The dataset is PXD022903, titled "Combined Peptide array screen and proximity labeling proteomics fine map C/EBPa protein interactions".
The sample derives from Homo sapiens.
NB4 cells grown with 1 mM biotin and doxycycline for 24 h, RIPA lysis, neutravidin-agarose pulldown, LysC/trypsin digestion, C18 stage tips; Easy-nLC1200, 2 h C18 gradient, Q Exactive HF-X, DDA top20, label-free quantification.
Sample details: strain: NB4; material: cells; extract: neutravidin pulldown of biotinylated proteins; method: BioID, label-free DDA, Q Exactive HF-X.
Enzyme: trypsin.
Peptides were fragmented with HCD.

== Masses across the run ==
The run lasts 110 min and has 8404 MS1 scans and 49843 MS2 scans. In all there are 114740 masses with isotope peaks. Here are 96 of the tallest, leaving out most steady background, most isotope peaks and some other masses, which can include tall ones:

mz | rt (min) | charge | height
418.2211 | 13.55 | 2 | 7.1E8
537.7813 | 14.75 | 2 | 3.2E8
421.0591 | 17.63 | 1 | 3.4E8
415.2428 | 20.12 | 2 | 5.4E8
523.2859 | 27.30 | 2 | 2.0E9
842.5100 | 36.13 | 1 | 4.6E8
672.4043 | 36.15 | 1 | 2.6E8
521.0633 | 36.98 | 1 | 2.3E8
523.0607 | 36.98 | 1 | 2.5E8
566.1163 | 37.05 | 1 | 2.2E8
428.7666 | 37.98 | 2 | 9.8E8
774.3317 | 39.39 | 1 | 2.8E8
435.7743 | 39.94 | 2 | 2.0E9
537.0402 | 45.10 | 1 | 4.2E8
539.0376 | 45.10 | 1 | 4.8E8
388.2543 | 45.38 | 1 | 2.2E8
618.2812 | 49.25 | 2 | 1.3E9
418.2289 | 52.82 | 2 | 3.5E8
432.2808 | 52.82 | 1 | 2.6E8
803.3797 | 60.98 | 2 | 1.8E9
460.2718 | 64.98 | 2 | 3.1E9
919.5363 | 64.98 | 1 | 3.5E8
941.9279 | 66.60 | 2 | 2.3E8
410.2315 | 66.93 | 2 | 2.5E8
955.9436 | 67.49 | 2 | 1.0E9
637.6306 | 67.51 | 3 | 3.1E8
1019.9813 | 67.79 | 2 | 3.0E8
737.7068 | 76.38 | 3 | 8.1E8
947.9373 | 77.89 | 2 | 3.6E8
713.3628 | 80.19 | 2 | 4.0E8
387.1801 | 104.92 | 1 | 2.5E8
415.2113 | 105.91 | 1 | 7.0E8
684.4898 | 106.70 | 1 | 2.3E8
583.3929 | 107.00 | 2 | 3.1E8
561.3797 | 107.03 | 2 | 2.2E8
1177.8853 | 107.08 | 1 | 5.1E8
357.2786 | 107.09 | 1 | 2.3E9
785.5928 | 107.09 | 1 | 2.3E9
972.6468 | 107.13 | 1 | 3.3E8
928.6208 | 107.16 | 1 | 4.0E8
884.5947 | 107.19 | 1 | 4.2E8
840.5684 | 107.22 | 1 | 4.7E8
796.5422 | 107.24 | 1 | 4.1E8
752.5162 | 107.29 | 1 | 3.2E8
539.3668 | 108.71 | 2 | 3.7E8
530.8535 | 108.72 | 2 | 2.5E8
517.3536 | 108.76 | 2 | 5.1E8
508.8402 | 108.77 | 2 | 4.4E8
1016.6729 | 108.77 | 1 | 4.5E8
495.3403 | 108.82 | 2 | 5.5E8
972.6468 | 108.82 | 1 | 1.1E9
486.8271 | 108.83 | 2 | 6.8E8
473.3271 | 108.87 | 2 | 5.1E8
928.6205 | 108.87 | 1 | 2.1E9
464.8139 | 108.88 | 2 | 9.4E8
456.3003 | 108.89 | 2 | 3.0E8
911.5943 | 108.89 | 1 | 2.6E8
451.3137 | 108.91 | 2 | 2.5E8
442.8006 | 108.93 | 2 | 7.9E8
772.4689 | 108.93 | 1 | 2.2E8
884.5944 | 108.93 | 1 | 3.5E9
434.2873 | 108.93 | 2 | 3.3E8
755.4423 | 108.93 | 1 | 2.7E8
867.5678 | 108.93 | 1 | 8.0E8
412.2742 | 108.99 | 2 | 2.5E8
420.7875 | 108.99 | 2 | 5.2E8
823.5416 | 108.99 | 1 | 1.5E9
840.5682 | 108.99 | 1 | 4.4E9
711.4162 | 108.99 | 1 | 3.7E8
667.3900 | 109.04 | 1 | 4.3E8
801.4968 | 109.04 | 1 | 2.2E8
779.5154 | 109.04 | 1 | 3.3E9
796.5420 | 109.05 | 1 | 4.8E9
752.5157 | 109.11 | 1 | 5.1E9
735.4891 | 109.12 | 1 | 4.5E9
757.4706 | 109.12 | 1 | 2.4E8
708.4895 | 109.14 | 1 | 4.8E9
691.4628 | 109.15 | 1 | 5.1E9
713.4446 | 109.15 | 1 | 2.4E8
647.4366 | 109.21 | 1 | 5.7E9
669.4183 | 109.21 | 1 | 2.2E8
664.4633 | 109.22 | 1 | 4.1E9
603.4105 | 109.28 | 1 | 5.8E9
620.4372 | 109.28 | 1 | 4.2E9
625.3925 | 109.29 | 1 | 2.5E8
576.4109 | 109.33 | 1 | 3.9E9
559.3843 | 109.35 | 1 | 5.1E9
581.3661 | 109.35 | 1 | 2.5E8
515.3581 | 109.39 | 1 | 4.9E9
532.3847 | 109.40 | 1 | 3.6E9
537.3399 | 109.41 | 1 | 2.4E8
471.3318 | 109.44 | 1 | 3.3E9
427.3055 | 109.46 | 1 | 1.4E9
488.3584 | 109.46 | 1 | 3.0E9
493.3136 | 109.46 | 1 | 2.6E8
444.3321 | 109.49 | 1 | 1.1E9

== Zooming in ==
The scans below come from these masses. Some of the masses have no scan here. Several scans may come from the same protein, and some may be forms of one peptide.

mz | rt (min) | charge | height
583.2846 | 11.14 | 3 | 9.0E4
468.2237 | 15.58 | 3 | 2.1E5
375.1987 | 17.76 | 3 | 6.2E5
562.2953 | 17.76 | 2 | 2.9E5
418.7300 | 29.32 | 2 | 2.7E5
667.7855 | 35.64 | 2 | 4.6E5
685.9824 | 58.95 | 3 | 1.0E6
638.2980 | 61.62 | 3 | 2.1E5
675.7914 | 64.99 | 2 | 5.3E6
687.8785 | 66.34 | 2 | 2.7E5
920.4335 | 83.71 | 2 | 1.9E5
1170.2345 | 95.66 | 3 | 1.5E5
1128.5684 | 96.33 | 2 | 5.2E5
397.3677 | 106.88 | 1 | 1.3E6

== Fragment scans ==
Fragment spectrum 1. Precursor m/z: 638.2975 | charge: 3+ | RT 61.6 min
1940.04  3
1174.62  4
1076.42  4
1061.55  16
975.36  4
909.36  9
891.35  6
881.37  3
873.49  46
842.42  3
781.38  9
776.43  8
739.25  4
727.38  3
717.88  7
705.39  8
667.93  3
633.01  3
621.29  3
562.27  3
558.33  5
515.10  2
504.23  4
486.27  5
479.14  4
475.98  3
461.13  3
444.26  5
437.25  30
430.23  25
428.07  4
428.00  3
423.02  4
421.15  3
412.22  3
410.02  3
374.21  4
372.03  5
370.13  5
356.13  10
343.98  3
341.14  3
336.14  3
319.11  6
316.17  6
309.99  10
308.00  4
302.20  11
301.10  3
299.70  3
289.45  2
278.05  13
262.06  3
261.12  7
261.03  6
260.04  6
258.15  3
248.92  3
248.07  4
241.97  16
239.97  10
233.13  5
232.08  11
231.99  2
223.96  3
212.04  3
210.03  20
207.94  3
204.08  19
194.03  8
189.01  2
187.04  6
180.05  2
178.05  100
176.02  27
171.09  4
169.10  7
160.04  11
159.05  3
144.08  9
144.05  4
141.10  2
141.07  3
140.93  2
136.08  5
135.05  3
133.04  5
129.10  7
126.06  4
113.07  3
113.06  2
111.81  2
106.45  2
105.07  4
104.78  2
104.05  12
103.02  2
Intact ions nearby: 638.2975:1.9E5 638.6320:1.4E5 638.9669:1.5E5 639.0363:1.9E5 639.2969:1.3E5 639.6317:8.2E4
Sequences that fit:
1. C[Carbamidomethyl]ASC[Carbamidomethyl]PYLGMPAFKPGEK: 99%
Source protein: Anamorsin (CIAPIN1, Q6FI81)
Identified fragments: 104.05 Imm-M; 129.10 y1-H2O; 133.04 a1; 136.08 Imm-Y; 204.08 a2; 232.08 b2; 258.15 y2-H2O; 301.10 b3-H2O; 316.17 int. PAF; 319.11 b3; 374.21 int. PYL; 412.22 y4-H2O; 421.15 int. C[Carbamidomethyl]PY; 430.23 y4; 437.25 y8^2; 444.26 int. PAFK; 461.13 b4-H2O; 479.14 b4; 558.33 y5; 562.27 int. PYLGM; 705.39 y6; 717.88 y13^2; 739.25 b6; 776.43 y7; 873.49 y8; 881.37 a8; 891.35 b8-H2O; 909.36 b8; 1061.55 y10; 1174.62 y11

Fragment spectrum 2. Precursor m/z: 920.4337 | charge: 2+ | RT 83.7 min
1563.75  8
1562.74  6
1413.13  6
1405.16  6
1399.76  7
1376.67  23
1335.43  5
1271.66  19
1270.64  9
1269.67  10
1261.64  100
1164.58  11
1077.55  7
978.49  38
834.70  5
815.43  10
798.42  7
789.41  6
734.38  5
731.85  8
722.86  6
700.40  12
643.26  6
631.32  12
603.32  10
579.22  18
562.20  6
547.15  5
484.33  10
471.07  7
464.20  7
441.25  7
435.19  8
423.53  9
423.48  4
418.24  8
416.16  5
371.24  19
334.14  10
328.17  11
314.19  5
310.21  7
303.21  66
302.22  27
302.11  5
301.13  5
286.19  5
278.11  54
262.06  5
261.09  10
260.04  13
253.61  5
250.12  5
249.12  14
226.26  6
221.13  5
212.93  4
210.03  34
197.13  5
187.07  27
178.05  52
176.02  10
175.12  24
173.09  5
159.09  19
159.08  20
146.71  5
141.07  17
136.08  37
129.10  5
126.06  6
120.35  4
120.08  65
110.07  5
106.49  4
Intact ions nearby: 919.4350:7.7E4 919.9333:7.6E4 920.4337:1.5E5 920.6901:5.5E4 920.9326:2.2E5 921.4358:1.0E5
Sequences that fit:
1. YNWDPSVYDSELPVR: 99%
Source protein: Deformed epidermal autoregulatory factor 1 homolog (DEAF1, O75398)
Identified fragments: 136.08 Imm-Y; 159.09 Imm-W; 175.12 y1; 197.13 int. PV; 250.12 a2; 261.09 b2-NH3; 278.11 b2; 301.13 int. NW; 302.11 int. WD; 310.21 int. LPV; 371.24 y3; 416.16 int. NWD; 464.20 b3; 484.33 y4; 562.20 b4-NH3; 579.22 b4; 631.32 y11^2; 700.40 y6; 815.43 y7; 978.49 y8; 1077.55 y9; 1164.58 y10; 1261.64 y11; 1376.67 y12; 1562.74 y13; 1563.75 y13 isotope

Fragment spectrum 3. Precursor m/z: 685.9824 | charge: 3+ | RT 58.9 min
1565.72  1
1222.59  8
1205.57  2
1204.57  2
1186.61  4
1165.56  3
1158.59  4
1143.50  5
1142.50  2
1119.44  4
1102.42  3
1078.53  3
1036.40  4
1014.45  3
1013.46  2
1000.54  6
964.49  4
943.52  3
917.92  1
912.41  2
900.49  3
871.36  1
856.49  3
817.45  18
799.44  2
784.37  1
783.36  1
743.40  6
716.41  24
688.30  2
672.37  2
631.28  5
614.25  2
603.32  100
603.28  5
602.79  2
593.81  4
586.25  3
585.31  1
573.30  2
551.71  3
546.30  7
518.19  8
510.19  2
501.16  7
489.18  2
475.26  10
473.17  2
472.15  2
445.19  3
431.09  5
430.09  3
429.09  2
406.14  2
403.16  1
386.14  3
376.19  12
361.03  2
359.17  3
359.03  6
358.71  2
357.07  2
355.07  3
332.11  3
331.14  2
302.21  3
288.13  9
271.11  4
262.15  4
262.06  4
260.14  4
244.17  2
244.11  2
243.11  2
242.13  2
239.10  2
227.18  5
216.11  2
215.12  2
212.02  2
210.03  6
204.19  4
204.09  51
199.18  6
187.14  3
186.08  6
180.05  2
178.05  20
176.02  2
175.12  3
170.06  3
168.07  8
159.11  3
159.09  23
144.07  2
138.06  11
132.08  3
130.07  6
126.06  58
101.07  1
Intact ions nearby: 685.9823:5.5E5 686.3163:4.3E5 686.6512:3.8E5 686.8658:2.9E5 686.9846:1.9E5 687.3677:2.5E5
Sequences that fit: no confident match

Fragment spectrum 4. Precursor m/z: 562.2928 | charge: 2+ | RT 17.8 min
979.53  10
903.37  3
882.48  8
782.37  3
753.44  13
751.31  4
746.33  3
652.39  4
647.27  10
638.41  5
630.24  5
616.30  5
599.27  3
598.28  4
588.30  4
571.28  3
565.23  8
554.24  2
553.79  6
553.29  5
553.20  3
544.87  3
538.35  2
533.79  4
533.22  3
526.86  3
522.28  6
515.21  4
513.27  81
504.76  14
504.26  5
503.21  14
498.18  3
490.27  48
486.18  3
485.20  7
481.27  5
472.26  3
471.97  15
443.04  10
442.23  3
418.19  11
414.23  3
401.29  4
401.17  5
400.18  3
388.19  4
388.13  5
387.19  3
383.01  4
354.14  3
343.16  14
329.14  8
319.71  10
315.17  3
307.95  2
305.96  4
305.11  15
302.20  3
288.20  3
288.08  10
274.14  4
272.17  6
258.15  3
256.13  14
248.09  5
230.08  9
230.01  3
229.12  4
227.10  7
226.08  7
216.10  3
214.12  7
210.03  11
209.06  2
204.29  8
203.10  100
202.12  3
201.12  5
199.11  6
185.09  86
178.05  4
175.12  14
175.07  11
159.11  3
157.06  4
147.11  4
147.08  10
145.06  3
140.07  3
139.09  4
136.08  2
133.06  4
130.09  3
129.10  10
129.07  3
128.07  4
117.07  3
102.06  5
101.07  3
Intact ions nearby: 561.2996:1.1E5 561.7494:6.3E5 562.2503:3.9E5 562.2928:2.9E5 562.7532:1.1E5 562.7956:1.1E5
Sequences that fit:
1. GSPETNHLIR: 90%
Source protein: Cell division cycle-associated protein 2 (CDCA2, Q69YH5)
Identified fragments: 102.06 Imm-E; 117.07 a2; 145.06 b2; 175.12 y1; 214.12 a3; 288.20 y2; 401.29 y3; 481.27 y8-H2O^2; 490.27 y8^2; 533.79 y9^2; 538.35 y4; 553.29 p-H2O^2; 553.79 p-H2O^2 isotope; 652.39 y5; 753.44 y6; 882.48 y7; 979.53 y8

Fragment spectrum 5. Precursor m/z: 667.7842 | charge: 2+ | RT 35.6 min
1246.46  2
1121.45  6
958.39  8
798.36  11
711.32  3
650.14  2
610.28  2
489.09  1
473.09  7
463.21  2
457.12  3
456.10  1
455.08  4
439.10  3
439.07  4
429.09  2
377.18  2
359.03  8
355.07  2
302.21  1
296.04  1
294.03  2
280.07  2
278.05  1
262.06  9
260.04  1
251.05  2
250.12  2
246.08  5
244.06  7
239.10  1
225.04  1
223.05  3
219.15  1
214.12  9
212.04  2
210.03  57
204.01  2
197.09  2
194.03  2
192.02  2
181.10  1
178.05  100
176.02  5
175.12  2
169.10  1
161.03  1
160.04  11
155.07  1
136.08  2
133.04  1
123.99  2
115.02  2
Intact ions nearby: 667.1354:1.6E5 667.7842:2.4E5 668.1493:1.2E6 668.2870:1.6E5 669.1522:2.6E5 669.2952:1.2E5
Sequences that fit:
1. VNYC[Carbamidomethyl]STFC[Carbamidomethyl]QR: 99%
Source protein: Deformed epidermal autoregulatory factor 1 homolog (DEAF1, O75398)
Identified fragments: 133.04 Imm-C(cam); 136.08 Imm-Y; 175.12 y1; 197.09 b2-NH3; 214.12 b2; 377.18 b3; 463.21 y3; 610.28 y4; 711.32 y5; 798.36 y6; 958.39 y7; 1121.45 y8

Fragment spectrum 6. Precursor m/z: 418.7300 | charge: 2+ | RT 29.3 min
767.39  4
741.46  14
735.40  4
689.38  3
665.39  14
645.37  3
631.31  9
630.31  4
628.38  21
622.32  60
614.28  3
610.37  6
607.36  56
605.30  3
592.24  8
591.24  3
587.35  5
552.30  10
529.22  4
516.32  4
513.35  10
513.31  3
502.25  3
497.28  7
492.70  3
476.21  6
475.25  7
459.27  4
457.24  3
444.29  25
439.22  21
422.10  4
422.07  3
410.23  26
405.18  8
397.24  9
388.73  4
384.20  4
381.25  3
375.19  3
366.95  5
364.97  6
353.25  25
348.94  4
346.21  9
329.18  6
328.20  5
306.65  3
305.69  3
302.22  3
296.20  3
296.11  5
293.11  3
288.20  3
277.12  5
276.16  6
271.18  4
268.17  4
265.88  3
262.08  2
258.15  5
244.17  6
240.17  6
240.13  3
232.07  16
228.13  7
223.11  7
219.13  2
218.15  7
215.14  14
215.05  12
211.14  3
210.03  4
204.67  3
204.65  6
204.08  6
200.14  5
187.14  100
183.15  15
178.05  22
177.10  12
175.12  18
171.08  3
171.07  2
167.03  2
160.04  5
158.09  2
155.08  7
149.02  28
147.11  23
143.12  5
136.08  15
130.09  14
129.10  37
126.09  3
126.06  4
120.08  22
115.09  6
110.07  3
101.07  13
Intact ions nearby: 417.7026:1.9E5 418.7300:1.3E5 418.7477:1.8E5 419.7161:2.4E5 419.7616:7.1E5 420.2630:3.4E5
Sequences that fit:
1. TLFEQAK: 99%
Source protein: Deformed epidermal autoregulatory factor 1 homolog (DEAF1, O75398)
Identified fragments: 101.07 Imm-Q; 120.08 Imm-F; 129.10 y1-H2O; 130.09 y1-NH3; 147.11 y1; 187.14 a2; 200.14 y2-H2O; 215.14 b2; 218.15 y2; 328.20 y3-H2O; 329.18 y3-NH3; 346.21 y3; 405.18 int. FEQ; 457.24 y4-H2O; 475.25 y4; 476.21 int. FEQA; 605.30 y5-NH3; 622.32 y5; 735.40 y6

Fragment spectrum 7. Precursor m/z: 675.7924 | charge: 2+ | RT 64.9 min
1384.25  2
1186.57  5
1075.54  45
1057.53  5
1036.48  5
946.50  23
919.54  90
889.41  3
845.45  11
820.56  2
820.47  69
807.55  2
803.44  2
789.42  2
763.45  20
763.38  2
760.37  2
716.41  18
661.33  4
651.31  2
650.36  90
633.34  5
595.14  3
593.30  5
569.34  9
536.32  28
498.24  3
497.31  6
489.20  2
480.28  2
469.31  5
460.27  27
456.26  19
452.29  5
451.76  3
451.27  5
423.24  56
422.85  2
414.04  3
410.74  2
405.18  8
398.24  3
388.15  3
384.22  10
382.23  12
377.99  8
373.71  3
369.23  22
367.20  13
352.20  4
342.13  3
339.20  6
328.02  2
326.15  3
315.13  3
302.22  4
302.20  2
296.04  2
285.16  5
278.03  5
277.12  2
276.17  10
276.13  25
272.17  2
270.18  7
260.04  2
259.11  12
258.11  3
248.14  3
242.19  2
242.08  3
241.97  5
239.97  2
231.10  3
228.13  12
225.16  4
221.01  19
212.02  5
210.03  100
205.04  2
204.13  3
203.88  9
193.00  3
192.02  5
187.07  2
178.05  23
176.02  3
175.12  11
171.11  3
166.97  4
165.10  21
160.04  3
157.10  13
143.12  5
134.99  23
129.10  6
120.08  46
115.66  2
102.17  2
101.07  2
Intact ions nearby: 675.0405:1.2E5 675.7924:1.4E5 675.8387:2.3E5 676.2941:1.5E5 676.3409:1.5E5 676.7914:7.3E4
Sequences that fit: no peptide assigned
Some peaks fit a peptide that may have been co-isolated: FQETEFLSPPR [z=2] - 175.12 y1; 272.17 y2; 276.13 b2; 369.23 y3; 405.18 b3; 456.26 y4; 569.34 y5; 716.41 y6; 845.45 y7; 946.50 y8; 1075.54 y9

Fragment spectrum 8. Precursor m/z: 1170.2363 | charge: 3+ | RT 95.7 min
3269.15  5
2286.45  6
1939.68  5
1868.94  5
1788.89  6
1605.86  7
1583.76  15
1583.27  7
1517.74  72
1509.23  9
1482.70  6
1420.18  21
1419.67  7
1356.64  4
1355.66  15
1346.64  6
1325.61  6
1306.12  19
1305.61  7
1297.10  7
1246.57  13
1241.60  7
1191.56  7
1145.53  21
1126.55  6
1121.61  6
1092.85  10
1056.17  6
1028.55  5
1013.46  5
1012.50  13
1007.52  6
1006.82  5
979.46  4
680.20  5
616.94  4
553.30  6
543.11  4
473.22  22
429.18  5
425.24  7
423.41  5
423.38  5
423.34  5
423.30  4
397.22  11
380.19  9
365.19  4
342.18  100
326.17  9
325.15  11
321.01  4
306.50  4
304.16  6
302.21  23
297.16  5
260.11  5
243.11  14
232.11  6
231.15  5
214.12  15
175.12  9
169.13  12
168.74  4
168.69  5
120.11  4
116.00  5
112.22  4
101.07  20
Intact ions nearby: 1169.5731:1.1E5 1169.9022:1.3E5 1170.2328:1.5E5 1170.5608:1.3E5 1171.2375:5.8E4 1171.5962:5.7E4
Sequences that fit:
1. VNQMPVEVQTELLEADLDHVTPEIMNQEER isolated at M+2: 70%
2. VNQMPVEVQ[Deamidated]TELLEADLDHVTPEIMNQEER isolated at M+1: 20%
Source protein: Zinc finger protein 131 (ZNF131, P52739)
Identified fragments for the leading candidate: 101.07 Imm-Q; 175.12 y1; 214.12 b2; 232.11 int. QM-CO; 243.11 int. NQ; 260.11 int. QM; 304.16 y2; 325.15 b3-NH3; 326.17 int. PVE; 342.18 b3; 425.24 int. PVEV; 473.22 b4; 553.30 int. PVEVQ; 1013.46 y17^2; 1126.55 b10; 1145.53 y9; 1241.60 y21^2; 1246.57 y10; 1297.10 y22-NH3^2; 1305.61 y22^2; 1306.12 y22^2 isotope; 1346.64 y23-NH3^2; 1419.67 y24^2; 1482.70 y12; 1509.23 y26-NH3^2; 1517.74 y26^2; 1583.27 y27^2

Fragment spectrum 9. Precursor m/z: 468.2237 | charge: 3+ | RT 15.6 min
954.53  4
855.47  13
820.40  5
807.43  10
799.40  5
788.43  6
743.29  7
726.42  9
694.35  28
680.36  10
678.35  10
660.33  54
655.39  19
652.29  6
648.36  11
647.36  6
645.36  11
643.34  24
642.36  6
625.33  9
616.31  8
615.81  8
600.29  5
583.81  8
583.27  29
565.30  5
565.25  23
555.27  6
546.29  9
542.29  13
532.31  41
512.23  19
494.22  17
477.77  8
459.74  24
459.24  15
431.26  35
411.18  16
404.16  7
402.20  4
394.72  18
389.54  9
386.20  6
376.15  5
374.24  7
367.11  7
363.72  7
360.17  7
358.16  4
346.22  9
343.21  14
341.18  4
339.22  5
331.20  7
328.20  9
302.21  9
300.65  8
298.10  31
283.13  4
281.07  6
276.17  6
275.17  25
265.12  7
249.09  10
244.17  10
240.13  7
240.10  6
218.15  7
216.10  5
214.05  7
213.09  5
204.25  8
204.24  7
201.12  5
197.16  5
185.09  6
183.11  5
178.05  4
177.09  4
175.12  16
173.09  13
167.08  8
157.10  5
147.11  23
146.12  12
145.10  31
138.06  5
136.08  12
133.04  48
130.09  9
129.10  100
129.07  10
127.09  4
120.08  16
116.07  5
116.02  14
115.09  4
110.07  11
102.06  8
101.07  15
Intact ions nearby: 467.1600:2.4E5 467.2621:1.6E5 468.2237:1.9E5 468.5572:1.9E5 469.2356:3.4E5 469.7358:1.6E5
Sequences that fit:
1. C[Carbamidomethyl]HLTAC[Carbamidomethyl]QTGVGAK: 99%
Source protein: Zinc finger protein 131 (ZNF131, P52739)
Identified fragments: 101.07 Imm-Q; 110.07 Imm-H; 129.10 y1-H2O; 130.09 y1-NH3; 133.04 a1; 147.11 y1; 201.12 y2-NH3; 218.15 y2; 275.17 y3; 283.13 b5-H2O^2; 298.10 b2; 374.24 y4; 386.20 int. QTGV; 411.18 b3; 431.26 y5; 494.22 b4-H2O; 512.23 b4; 532.31 y6; 555.27 a5; 565.25 b5-H2O; 583.27 b5; 642.36 y7-H2O; 643.34 y7-NH3; 743.29 b6; 820.40 y8

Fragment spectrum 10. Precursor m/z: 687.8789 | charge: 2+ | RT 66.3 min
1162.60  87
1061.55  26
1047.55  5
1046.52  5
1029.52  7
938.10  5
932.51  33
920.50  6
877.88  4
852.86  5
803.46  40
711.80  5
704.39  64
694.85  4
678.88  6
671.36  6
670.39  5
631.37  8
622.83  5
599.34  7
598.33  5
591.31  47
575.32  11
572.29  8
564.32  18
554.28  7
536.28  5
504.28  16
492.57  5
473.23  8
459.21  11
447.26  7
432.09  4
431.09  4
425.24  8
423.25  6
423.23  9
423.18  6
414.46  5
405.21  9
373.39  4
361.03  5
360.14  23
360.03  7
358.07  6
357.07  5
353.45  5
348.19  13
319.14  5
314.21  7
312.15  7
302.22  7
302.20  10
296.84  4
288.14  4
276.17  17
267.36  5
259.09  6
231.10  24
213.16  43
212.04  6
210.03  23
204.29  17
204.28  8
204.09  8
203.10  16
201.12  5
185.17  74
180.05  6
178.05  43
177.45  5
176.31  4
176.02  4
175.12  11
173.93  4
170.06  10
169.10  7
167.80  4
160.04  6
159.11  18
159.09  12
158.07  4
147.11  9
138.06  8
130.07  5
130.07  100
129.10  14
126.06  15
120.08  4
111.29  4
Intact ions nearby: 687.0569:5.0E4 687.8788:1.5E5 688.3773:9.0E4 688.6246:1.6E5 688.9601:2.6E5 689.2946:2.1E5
Sequences that fit:
1. LVTEEVLSVETR: 99%
Source protein: Zinc finger protein 131 (ZNF131, P52739)
Identified fragments: 175.12 y1; 185.17 a2; 201.12 int. VT; 203.10 int. TE-CO; 213.16 b2; 231.10 int. TE; 259.09 int. EE; 276.17 y2; 314.21 b3; 360.14 int. TEE; 405.21 y3; 425.24 b4-H2O; 459.21 int. VTEE; 504.28 y4; 554.28 b5-H2O; 572.29 b5; 591.31 y5; 671.36 b6; 678.88 p-H2O^2; 704.39 y6; 803.46 y7; 932.51 y8; 1061.55 y9; 1162.60 y10

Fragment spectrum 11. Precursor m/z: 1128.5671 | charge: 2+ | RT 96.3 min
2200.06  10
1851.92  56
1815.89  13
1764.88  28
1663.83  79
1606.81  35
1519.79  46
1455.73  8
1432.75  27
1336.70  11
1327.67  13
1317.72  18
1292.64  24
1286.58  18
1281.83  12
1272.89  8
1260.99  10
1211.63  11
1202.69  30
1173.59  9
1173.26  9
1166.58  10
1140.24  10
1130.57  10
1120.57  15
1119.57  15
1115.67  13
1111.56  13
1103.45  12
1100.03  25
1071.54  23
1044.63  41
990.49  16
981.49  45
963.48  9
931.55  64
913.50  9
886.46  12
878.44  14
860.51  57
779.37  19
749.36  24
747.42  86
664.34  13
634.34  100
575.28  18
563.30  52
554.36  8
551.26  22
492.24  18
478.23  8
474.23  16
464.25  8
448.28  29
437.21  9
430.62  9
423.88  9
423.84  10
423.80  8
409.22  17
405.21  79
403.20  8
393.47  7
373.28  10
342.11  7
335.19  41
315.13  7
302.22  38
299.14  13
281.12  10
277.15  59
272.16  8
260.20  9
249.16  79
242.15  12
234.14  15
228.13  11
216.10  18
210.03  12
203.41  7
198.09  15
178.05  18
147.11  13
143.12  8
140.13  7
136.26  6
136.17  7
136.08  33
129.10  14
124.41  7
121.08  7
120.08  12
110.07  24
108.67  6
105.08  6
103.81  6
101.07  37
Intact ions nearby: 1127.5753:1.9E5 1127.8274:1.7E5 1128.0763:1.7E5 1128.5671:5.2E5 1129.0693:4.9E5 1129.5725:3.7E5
Sequences that fit:
1. YIQSTGSSDDSALALLADITSK: 99%
Source protein: Zinc finger protein 131 (ZNF131, P52739)
Identified fragments: 101.07 Imm-Q; 129.10 y1-H2O; 136.08 Imm-Y; 147.11 y1; 198.09 int. QS-H2O; 216.10 int. QS; 234.14 y2; 242.15 int. IQ; 249.16 a2; 272.16 int. SAL; 277.15 b2; 335.19 y3; 405.21 b3; 448.28 y4; 464.25 a4; 474.23 b4-H2O; 492.24 b4; 563.30 y5; 575.28 b5-H2O; 634.34 y6; 747.42 y7; 860.51 y8; 931.55 y9; 981.49 y20-H2O^2; 990.49 y20^2; 1044.63 y10; 1115.67 y11; 1119.57 p-H2O^2; 1202.69 y12; 1317.72 y13; 1432.75 y14; 1519.79 y15; 1606.81 y16; 1663.83 y17; 1764.88 y18; 1851.92 y19

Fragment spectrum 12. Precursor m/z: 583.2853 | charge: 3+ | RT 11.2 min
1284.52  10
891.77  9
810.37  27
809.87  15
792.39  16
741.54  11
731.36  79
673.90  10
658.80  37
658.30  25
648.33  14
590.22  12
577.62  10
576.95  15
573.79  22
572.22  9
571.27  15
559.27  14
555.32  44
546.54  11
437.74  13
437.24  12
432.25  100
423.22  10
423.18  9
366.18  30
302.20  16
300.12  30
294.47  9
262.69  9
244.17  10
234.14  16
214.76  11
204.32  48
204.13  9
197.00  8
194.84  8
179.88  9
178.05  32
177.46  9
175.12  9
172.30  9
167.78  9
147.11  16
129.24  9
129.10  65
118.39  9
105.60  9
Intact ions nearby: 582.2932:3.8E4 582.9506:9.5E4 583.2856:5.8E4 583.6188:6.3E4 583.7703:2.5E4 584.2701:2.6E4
Sequences that fit:
1. KGQIKEDGC[Carbamidomethyl]PSDPTSK isolated at M+1: 90%
Source protein: Zinc finger protein 131 (ZNF131, P52739)
Identified fragments: 129.10 y1-H2O; 147.11 y1; 234.14 y2; 300.12 int. PSD; 366.18 y7^2; 432.25 y4; 576.95 p-H2O^3; 658.30 b12^2; 658.80 b12^2 isotope; 731.36 y7; 809.87 y15^2; 810.37 y15^2 isotope

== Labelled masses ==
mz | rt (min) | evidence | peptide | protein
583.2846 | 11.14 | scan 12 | KGQIKEDGC[Carbamidomethyl]PSDPTSK isolated at M+1 | ZNF131
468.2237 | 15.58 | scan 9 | C[Carbamidomethyl]HLTAC[Carbamidomethyl]QTGVGAK | ZNF131
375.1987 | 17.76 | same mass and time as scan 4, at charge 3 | GSPETNHLIR | CDCA2
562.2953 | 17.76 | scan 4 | GSPETNHLIR | CDCA2
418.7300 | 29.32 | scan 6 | TLFEQAK | DEAF1
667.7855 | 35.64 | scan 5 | VNYC[Carbamidomethyl]STFC[Carbamidomethyl]QR | DEAF1
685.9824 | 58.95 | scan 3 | unlabelled | -
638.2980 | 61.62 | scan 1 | C[Carbamidomethyl]ASC[Carbamidomethyl]PYLGMPAFKPGEK | CIAPIN1
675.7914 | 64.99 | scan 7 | unlabelled | -
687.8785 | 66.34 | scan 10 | LVTEEVLSVETR | ZNF131
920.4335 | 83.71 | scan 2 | YNWDPSVYDSELPVR | DEAF1
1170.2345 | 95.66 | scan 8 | VNQMPVEVQTELLEADLDHVTPEIMNQEER isolated at M+2 (uncertain) | ZNF131
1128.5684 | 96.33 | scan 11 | YIQSTGSSDDSALALLADITSK | ZNF131
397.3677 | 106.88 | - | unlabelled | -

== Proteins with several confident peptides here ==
- Scans 2, 5 and 6: 3 peptides of Deformed epidermal autoregulatory factor 1 homolog (DEAF1, O75398). These scans cover residues 192-206, 472-478 and 521-530 of its 565 residues.
- Scans 8, 9, 10, 11 and 12: 5 peptides of Zinc finger protein 131 (ZNF131, P52739). These scans cover residues 199-220, 227-242, 373-385, 449-460 and 548-577 of its 623 residues.